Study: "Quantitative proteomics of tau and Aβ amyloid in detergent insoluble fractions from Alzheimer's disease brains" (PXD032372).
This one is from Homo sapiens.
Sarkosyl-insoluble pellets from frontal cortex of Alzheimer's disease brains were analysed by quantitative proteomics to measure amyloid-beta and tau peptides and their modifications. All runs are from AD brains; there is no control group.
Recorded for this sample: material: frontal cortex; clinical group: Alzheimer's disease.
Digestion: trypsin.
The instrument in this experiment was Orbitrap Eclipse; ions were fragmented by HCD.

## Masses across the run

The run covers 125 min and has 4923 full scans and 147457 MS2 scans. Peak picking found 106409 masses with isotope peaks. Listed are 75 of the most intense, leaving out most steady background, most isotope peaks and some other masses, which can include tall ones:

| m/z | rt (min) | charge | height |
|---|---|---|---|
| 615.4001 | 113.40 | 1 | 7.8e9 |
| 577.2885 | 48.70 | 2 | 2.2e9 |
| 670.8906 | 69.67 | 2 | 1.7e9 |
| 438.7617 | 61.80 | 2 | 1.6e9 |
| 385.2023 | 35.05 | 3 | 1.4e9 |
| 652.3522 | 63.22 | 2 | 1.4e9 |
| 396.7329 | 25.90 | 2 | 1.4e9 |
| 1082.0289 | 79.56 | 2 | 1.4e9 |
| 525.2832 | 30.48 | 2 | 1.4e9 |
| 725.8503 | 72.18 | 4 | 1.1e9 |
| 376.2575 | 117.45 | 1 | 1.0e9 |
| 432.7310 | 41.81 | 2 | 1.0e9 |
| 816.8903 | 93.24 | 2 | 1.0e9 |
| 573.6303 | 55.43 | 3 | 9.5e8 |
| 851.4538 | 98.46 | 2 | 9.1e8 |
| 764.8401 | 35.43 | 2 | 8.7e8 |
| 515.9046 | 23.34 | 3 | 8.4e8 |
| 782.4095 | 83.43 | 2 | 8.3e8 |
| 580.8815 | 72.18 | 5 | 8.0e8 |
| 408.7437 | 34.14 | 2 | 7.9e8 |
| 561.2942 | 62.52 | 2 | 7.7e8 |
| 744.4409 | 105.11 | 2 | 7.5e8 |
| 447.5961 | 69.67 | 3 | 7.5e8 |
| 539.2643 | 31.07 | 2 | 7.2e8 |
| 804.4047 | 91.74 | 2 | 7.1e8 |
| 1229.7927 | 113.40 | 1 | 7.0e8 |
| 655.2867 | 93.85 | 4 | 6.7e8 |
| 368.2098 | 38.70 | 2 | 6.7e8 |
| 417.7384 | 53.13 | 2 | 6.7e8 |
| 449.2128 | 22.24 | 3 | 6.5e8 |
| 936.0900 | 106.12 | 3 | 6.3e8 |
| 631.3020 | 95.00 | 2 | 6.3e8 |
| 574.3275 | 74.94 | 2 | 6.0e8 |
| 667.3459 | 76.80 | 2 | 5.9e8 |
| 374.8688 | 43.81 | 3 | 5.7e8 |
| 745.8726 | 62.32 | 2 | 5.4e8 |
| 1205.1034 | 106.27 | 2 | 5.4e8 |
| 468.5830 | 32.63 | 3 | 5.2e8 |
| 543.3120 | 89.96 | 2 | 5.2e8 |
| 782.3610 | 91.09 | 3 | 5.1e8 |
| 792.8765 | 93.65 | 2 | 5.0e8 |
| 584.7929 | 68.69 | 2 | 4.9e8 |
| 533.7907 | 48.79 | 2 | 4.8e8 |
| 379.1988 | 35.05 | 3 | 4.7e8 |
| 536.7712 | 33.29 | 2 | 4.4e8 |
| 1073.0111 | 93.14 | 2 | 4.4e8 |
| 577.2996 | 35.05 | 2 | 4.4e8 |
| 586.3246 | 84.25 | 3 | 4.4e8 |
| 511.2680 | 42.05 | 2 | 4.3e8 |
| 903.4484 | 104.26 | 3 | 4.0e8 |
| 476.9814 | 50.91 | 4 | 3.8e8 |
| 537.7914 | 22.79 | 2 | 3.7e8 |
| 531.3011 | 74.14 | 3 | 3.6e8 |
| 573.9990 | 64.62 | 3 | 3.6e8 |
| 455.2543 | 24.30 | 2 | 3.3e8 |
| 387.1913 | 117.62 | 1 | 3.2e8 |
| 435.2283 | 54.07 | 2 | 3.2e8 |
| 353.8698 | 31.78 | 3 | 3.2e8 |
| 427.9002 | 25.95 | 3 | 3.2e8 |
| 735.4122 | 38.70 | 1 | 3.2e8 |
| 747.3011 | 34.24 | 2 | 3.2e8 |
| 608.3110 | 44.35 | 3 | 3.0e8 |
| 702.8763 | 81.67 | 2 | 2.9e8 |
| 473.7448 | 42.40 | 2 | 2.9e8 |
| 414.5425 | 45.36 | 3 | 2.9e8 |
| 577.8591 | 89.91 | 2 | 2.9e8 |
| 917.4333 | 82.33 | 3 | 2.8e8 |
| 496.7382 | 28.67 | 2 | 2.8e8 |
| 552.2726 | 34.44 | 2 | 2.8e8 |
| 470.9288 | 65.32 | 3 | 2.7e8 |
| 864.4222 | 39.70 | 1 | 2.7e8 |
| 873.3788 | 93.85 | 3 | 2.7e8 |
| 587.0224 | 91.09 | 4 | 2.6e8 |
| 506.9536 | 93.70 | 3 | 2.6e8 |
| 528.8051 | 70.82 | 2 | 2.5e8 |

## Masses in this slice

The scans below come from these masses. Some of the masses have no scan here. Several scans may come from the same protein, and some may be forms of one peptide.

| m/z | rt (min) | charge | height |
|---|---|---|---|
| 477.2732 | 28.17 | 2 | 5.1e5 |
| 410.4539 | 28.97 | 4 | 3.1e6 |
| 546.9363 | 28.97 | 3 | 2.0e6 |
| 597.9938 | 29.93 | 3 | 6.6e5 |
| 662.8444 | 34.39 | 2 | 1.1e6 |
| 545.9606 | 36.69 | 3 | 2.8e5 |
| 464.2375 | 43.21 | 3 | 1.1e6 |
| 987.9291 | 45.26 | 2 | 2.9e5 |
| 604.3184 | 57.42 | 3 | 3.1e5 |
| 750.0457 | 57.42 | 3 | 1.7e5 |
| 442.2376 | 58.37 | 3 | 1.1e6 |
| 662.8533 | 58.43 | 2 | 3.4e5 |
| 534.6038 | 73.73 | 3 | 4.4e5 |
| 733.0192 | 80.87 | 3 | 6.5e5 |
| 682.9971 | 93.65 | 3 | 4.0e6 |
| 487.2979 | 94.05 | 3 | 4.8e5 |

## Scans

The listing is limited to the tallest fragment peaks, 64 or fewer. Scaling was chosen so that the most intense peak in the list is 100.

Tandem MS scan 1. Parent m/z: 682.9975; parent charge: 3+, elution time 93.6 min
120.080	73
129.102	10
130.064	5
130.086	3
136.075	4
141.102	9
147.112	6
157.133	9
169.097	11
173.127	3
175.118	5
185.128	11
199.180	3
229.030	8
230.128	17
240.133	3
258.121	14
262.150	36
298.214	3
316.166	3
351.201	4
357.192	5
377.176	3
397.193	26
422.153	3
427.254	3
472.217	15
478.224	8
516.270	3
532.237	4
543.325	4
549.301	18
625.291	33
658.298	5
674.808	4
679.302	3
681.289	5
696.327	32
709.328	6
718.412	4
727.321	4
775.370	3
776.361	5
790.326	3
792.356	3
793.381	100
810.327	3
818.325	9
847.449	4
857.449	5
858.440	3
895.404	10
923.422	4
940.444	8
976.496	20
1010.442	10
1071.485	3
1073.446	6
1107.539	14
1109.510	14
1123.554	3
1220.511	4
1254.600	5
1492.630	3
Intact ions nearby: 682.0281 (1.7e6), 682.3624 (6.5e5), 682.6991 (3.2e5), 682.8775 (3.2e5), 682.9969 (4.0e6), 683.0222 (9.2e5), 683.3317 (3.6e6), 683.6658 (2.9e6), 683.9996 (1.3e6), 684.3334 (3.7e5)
Best candidate: LALEKYEEMFPAFTDSR
ID confidence: very high
Protein: Beta-soluble NSF attachment protein (NAPB, Q9H115)
Explained peaks:
793.381: y7
120.080: F immonium
262.150: y2
625.291: y5
696.327: y6
397.193: y7^2
976.496: b8
1107.539: b9
169.097: internal PA
185.128: b2
141.102: internal PA-28
157.133: a2
478.224: y4
940.444: y8
776.361: y7-17
175.118: y1
1254.600: b10
847.449: b7
532.237: internal PAFTD
136.075: Y immonium
923.422: y8-17
718.412: b6
427.254: b4
316.166: internal FPA
1071.485: y9
679.302: y6-17
1492.630: y12
298.214: b3
775.370: y7-18
377.176: y3
422.153: internal YEE

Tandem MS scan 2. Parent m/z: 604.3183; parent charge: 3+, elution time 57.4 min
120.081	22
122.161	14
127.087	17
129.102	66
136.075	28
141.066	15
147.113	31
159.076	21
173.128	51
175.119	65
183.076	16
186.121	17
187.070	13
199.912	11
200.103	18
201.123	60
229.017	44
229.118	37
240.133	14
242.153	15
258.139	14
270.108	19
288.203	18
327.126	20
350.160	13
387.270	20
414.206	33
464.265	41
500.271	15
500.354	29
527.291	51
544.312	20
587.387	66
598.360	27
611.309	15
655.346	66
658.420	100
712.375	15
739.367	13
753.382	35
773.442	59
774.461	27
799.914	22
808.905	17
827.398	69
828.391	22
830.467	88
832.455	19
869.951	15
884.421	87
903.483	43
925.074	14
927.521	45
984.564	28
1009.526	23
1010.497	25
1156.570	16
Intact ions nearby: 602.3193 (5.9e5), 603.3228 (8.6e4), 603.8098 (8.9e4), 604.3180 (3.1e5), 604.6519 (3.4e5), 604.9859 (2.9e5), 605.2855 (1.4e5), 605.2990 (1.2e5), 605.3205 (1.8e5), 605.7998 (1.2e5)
Best candidate: GRAELQGDGPGDASLVLR
ID confidence: very high
Protein: Hyaluronan and proteoglycan link protein 4 (HAPLN4, Q86UW8)
Explained peaks:
658.420: y6
830.467: y8
884.421: b9
827.398: b8
587.387: y5
655.346: b6
175.119: y1
201.123: internal SL
773.442: y7
173.128: internal SL-28
527.291: b5
927.521: y9
464.265: y9^2
414.206: b4
500.354: y4
159.076: internal AS
387.270: y3
327.126: internal GDGP
270.108: internal DGP
288.203: y2
141.066: internal AS-18
712.375: b7
187.070: internal DA

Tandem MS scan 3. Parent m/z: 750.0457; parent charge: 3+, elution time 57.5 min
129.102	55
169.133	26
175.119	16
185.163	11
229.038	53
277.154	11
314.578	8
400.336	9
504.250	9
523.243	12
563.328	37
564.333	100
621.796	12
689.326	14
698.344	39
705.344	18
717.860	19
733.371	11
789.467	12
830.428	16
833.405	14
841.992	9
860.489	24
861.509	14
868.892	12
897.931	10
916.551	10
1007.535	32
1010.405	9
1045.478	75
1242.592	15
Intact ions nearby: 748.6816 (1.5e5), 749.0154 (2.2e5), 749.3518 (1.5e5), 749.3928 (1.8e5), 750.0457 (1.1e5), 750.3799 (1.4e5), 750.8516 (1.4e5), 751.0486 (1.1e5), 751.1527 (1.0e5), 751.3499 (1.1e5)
Best candidate: KPPGAAPLGAM[Oxidation]PVPDQPSSASEK
ID confidence: high
Protein: Catenin delta-2 (CTNND2, Q9UQB3)
Explained peaks:
1045.478: y10
129.102: y1-18
1007.535: b11
860.489: b10
705.344: y7
833.405: y8
789.467: b9
523.243: y10^2

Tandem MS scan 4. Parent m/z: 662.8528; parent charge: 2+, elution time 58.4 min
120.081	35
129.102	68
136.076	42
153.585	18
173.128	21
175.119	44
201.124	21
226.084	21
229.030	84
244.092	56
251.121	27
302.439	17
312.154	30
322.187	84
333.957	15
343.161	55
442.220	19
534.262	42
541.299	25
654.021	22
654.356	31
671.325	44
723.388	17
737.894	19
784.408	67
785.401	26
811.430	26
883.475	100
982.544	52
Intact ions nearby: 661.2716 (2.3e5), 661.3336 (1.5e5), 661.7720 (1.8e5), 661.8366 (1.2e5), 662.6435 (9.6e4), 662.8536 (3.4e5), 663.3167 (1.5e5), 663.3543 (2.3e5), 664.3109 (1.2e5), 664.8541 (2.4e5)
Best candidate: ENVVVIHPDFR
ID confidence: very high
Protein: von Willebrand factor A domain-containing protein 8 (VWA8, A3KMH1)
Explained peaks:
883.475: y7
322.187: y2
784.408: y6
244.092: b2
343.161: b3
982.544: y8
175.119: y1
671.325: y5
534.262: y4
120.081: F immonium
541.299: b5
226.084: b2-18

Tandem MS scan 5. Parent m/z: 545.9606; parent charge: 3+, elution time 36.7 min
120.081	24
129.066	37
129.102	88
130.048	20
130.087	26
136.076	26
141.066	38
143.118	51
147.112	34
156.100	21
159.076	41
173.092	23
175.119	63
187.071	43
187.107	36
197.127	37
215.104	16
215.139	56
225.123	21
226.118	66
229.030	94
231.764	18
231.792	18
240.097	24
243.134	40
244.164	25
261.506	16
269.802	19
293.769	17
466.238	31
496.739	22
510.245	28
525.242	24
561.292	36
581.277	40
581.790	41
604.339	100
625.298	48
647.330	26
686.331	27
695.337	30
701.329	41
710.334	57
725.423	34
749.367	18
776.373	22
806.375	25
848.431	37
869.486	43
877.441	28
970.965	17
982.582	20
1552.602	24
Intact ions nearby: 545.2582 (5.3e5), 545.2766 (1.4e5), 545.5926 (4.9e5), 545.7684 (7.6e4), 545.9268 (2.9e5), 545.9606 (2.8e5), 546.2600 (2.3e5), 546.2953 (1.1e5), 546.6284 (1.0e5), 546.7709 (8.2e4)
Best candidate: GELEPQLGSPQQKPK
ID confidence: very high
Protein: von Willebrand factor A domain-containing protein 8 (VWA8, A3KMH1)
Explained peaks:
604.339: y11^2
129.102: y1-18
187.071: b2
869.486: y8
159.076: a2
147.112: y1
725.423: y6
130.087: y1-17
244.164: y2
982.582: y9

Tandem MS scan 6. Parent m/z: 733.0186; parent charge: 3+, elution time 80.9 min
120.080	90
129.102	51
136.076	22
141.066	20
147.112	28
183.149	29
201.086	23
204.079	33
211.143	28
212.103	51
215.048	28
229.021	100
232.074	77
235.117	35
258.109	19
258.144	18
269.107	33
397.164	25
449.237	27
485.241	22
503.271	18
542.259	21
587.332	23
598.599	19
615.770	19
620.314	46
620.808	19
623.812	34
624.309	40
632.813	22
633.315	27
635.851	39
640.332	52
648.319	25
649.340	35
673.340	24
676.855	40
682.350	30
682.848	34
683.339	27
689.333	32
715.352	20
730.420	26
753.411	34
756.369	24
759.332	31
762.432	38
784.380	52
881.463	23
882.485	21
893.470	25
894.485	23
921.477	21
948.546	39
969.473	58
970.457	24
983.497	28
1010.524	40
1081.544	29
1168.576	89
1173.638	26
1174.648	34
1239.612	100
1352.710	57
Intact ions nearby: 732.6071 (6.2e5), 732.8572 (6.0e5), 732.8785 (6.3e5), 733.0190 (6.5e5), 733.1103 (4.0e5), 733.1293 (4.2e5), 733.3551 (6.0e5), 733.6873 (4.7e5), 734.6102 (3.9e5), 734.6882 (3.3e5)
Best candidate: AC[Carbamidomethyl]AEQDGILASAEQLHAAWR
ID confidence: very high
Protein: Hyaluronan and proteoglycan link protein 4 (HAPLN4, Q86UW8)
Explained peaks:
1239.612: y11
1168.576: y10
232.074: b2
1352.710: y12
640.332: y5
620.314: y11^2
676.855: y12^2
1010.524: y8
753.411: y6
204.079: a2
1081.544: y9
983.497: y18^2
881.463: y7
503.271: y4

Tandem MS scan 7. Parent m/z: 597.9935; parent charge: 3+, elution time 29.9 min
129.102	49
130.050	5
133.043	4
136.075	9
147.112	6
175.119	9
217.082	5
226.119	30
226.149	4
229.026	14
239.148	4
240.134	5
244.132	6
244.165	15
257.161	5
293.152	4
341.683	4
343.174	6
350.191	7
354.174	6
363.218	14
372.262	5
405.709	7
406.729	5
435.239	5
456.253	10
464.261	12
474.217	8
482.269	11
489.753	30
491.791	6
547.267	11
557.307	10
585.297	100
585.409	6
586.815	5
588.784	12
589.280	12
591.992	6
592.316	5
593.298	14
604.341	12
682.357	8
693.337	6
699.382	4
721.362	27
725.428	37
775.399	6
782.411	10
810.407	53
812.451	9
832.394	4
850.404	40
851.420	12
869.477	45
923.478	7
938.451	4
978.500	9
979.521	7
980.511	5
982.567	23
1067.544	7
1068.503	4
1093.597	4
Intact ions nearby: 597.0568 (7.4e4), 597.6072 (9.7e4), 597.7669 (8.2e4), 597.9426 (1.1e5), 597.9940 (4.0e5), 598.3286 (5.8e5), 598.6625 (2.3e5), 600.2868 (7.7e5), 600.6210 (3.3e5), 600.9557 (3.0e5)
Compared with scan 5, the neutral mass is about 156.10 Da heavier. The peaks in common include scan 5's y1, y2, y6, y8, y9 and y11^2. Shifted by that mass: scan 5's b2 to 343.174 (b3 here).
Best candidate: RGELEPQLGSPQQKPK
ID confidence: very high
Protein: von Willebrand factor A domain-containing protein 8 (VWA8, A3KMH1)
Explained peaks:
585.297: b5
810.407: b7
129.102: y1-18
869.477: y8
725.428: y6
226.119: internal PQ
982.567: y9
244.165: y2
363.218: y6^2
604.341: y11^2
482.269: internal PQQK
782.411: a7
456.253: b4
812.451: y7
682.357: b6
405.709: b7^2
923.478: b8
1067.544: b10
591.992: parent-18^3
147.112: y1
343.174: b3
354.174: internal PQQ
491.791: y9^2
592.316: parent-17^3
372.262: y3
257.161: internal QK
435.239: y8^2
406.729: y7^2
980.511: b9
293.152: b5^2
341.683: b6^2
1093.597: y10-17

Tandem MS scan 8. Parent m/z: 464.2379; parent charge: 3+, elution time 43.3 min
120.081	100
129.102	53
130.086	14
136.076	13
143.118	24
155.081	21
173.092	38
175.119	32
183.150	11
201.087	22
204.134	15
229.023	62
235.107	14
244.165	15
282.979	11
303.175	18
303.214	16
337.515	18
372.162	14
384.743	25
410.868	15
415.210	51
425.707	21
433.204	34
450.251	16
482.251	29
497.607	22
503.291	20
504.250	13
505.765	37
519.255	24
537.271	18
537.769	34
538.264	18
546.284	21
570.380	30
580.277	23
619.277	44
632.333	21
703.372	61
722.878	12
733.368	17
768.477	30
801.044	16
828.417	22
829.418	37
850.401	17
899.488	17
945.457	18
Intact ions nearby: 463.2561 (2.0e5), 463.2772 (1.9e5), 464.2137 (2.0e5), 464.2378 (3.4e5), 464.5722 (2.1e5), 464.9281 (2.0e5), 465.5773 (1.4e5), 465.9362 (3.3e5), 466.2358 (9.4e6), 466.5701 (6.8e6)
Best candidate: EAVQLM[Oxidation]AEAEKR
ID confidence: very high
Protein: Beta-soluble NSF attachment protein (NAPB, Q9H115)
Explained peaks:
703.372: y6
173.092: a2
537.769: y9-17^2
175.119: y1
482.251: y8^2
201.087: b2
425.707: y7^2
546.284: y9^2
632.333: y5
503.291: y4
537.271: y9-18^2
850.401: y7
899.488: y8-64
303.214: y2
450.251: y8-64^2

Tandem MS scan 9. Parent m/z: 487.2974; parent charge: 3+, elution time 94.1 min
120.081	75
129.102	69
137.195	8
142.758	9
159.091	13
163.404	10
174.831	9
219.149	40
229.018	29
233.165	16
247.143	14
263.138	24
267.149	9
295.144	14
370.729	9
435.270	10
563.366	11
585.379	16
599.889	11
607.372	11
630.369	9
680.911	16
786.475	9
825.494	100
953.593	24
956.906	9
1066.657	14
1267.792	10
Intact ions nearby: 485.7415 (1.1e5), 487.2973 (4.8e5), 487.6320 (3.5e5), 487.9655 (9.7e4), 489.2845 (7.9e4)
Best candidate: VFFLKPLRPVPF
ID confidence: very high
Protein: Hyaluronan and proteoglycan link protein 4 (HAPLN4, Q86UW8)
Explained peaks:
825.494: y7
120.081: F immonium
219.149: a2
263.138: y2
953.593: y8
680.911: y11^2
247.143: b2
295.144: internal FF
1066.657: y9
607.372: y10^2
563.366: internal PLRPV
267.149: internal FF-28

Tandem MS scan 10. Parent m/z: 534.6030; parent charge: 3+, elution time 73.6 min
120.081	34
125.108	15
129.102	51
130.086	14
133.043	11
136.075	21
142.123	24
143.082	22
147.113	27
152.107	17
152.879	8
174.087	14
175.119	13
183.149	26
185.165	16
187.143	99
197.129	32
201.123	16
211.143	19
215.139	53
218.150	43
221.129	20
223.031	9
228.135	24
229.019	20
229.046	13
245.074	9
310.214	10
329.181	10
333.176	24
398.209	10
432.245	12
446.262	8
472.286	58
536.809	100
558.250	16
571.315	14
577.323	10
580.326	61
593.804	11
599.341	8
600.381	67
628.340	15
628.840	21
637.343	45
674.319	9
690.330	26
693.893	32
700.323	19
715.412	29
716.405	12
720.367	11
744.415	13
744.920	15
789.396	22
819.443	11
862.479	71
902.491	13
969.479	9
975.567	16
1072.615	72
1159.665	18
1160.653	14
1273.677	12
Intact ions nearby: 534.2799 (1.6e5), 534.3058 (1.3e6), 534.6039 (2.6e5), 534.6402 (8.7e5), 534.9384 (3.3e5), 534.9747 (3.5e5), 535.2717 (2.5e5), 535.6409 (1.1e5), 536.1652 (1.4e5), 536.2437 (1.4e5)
Best candidate: AALC[Carbamidomethyl]HFIVDELN[Deamidated]AK
ID confidence: very high
Protein: Beta-soluble NSF attachment protein (NAPB, Q9H115)
Explained peaks:
129.102: y1-18
218.150: y2
120.081: F immonium
147.113: y1
690.330: y6
333.176: y3
143.082: b2
789.396: y7
700.323: b6
201.123: y2-17
130.086: y1-17
902.491: y8
133.043: C(cam) immonium
593.804: y10^2
446.262: y4

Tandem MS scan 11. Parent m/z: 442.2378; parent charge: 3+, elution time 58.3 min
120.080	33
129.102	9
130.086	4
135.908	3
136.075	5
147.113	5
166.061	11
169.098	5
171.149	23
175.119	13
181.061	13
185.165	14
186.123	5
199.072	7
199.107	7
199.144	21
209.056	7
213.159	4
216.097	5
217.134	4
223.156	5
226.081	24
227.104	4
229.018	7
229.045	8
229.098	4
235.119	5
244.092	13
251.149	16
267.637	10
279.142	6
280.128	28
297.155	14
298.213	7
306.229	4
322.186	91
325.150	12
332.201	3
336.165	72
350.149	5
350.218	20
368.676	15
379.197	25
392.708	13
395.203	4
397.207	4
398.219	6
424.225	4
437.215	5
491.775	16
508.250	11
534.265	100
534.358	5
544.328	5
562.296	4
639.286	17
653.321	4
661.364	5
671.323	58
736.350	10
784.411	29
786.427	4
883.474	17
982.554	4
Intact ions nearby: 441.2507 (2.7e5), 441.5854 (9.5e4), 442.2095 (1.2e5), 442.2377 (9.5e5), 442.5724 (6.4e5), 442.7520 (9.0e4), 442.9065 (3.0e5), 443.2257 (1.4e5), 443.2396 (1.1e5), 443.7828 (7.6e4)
The same neutral mass as scan 4, at another charge and at about the same time. Shared peaks include scan 4's b2, y1, y2, y4, y5, y6, y7 and y8.
Best candidate: ENVVVIHPDFR
ID confidence: very high
Protein: von Willebrand factor A domain-containing protein 8 (VWA8, A3KMH1)
Explained peaks:
534.265: y4
322.186: y2
336.165: y5^2
671.323: y5
120.080: F immonium
784.411: y6
226.081: b2-18
171.149: internal VV-28
199.144: internal VV
350.218: internal VIH
883.474: y7
491.775: y8^2
251.149: internal IH
185.165: internal VI-28
175.119: y1
244.092: b2
392.708: y6^2
325.150: b3-18
267.637: y4^2
298.213: internal VVV
223.156: internal IH-28
216.097: a2
437.215: y3
235.119: internal HP
653.321: y5-18
982.554: y8
213.159: internal VI

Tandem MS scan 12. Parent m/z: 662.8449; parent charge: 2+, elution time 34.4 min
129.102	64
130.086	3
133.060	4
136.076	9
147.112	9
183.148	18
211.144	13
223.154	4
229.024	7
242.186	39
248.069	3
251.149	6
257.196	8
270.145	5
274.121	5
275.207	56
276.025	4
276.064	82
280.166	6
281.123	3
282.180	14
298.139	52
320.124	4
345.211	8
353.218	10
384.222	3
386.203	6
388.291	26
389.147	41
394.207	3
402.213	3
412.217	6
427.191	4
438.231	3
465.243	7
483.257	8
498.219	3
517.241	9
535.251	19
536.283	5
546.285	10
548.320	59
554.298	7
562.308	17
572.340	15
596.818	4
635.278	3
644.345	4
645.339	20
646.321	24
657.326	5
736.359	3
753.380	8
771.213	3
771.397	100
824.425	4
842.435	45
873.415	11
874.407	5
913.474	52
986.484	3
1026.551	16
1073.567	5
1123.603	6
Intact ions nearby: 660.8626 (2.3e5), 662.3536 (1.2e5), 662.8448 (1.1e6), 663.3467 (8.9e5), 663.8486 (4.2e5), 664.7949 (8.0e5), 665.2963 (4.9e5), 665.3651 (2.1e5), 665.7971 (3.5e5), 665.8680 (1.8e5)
Best candidate: GGSPLAAPQGGSPTK
ID confidence: very high
Protein: Catenin delta-2 (CTNND2, Q9UQB3)
Explained peaks:
771.397: y8
129.102: y1-18
913.474: y10
842.435: y9
562.308: y12^2
1026.551: y11
282.180: internal PLA
353.218: internal PLAA
546.285: y6
147.112: y1
345.211: y3
483.257: b6
753.380: y8-18
554.298: b7
465.243: b6-18
412.217: b5
1123.603: y12
386.203: y8^2
536.283: b7-18
657.326: y7-17
596.818: y13-18^2
824.425: y9-18
427.191: internal PQGGS
130.086: y1-17
281.123: b4-18
384.222: a5
394.207: b5-18

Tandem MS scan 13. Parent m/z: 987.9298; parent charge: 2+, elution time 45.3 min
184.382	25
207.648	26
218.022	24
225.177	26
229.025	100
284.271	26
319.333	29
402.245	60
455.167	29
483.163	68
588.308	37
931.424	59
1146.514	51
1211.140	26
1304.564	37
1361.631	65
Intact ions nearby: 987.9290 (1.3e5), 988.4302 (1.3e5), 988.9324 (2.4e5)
Best candidate: EPC[Carbamidomethyl]GGLGGTGSAGGGGDAN[Deamidated]GGLR
ID confidence: high
Protein: Hyaluronan and proteoglycan link protein 4 (HAPLN4, Q86UW8)
Explained peaks:
483.163: b5-18
402.245: y4
931.424: y11
1146.514: y14
588.308: y6

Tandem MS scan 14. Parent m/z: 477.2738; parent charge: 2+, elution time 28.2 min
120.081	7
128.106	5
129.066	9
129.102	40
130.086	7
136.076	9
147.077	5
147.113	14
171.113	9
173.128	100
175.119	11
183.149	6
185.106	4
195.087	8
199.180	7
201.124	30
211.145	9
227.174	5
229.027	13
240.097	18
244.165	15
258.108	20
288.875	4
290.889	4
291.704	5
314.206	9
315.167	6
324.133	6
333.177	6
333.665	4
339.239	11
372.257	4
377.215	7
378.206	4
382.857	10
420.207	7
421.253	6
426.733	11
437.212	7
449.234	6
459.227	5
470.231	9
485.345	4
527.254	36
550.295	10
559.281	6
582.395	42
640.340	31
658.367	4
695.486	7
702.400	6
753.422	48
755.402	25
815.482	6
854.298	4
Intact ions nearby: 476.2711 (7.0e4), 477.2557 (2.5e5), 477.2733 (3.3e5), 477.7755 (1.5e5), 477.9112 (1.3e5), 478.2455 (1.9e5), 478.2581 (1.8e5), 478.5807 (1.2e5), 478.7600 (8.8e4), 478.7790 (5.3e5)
Best candidate: SILLGHEGK
ID confidence: very high
Protein: von Willebrand factor A domain-containing protein 8 (VWA8, A3KMH1)
Explained peaks:
173.128: a2
753.422: y7
129.102: y1-18
527.254: y5
640.340: y6
201.124: b2
147.113: y1
470.231: y4
314.206: b3
171.113: internal LG
195.087: internal GH
377.215: y7^2
130.086: y1-17
437.212: internal LGHE
199.180: internal IL-28
333.177: y3
421.253: internal LLGH
315.167: y3-18
227.174: internal IL

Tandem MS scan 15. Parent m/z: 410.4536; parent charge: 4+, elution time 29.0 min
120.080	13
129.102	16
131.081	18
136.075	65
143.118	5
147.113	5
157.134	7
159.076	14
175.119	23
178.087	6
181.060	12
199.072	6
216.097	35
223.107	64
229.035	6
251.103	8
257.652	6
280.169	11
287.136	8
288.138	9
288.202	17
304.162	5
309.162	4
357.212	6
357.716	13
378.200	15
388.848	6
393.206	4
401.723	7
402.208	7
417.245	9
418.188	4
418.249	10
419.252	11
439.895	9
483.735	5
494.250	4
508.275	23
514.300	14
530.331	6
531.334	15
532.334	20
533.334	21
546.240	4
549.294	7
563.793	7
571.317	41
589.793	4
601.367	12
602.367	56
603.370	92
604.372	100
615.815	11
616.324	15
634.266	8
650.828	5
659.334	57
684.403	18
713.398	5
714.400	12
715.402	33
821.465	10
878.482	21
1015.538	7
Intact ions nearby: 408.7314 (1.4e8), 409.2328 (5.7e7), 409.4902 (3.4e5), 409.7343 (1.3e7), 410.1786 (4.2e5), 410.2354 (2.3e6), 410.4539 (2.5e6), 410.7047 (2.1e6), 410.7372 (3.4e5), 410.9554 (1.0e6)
Best candidate: ASYSSQHGHLGPELR
ID confidence: very high
Protein: Catenin delta-2 (CTNND2, Q9UQB3)
Explained peaks:
136.075: Y immonium
659.334: y12^2
571.317: y5
508.275: y9^2
175.119: y1
878.482: y8
131.081: a2
684.403: y6
288.202: y2
159.076: b2
514.300: y4
615.815: y11^2
821.465: y7
439.895: y12^3
417.245: y3
563.793: y10-17^2
1015.538: y9
257.652: y4^2
650.828: y12-17^2
494.250: y13^3

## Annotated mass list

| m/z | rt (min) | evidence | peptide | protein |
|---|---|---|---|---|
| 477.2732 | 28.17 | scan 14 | SILLGHEGK | VWA8 |
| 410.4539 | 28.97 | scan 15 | ASYSSQHGHLGPELR | CTNND2 |
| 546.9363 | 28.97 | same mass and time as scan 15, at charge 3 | ASYSSQHGHLGPELR | CTNND2 |
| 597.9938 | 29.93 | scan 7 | RGELEPQLGSPQQKPK | VWA8 |
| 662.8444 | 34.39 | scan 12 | GGSPLAAPQGGSPTK | CTNND2 |
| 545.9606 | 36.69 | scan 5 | GELEPQLGSPQQKPK | VWA8 |
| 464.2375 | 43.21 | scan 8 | EAVQLM[Oxidation]AEAEKR | NAPB |
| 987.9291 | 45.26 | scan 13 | EPC[Carbamidomethyl]GGLGGTGSAGGGGDAN[Deamidated]GGLR | HAPLN4 |
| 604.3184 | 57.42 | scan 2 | GRAELQGDGPGDASLVLR | HAPLN4 |
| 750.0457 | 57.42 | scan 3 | KPPGAAPLGAM[Oxidation]PVPDQPSSASEK | CTNND2 |
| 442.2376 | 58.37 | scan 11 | ENVVVIHPDFR | VWA8 |
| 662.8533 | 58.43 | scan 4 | ENVVVIHPDFR | VWA8 |
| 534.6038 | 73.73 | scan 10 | AALC[Carbamidomethyl]HFIVDELN[Deamidated]AK | NAPB |
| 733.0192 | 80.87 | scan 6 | AC[Carbamidomethyl]AEQDGILASAEQLHAAWR | HAPLN4 |
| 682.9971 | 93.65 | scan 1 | LALEKYEEMFPAFTDSR | NAPB |
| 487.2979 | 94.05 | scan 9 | VFFLKPLRPVPF | HAPLN4 |

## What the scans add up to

- Scans 1, 8 and 10: 3 peptides of Beta-soluble NSF attachment protein (NAPB, Q9H115). These scans cover residues 9-20 and 209-239 of its 298 residues.
- Scans 2, 6, 9 and 13: 4 peptides of Hyaluronan and proteoglycan link protein 4 (HAPLN4, Q86UW8). These scans cover residues 114-131, 184-203, 228-250 and 275-286 of its 402 residues.
- Scans 3, 12 and 15: 3 peptides of Catenin delta-2 (CTNND2, Q9UQB3). These scans cover residues 5-27, 265-279 and 397-411 of its 1225 residues.
- Scans 4, 5, 7, 11 and 14: 4 peptides of von Willebrand factor A domain-containing protein 8 (VWA8, A3KMH1). These scans cover residues 344-352, 888-898 and 1698-1713 of its 1905 residues.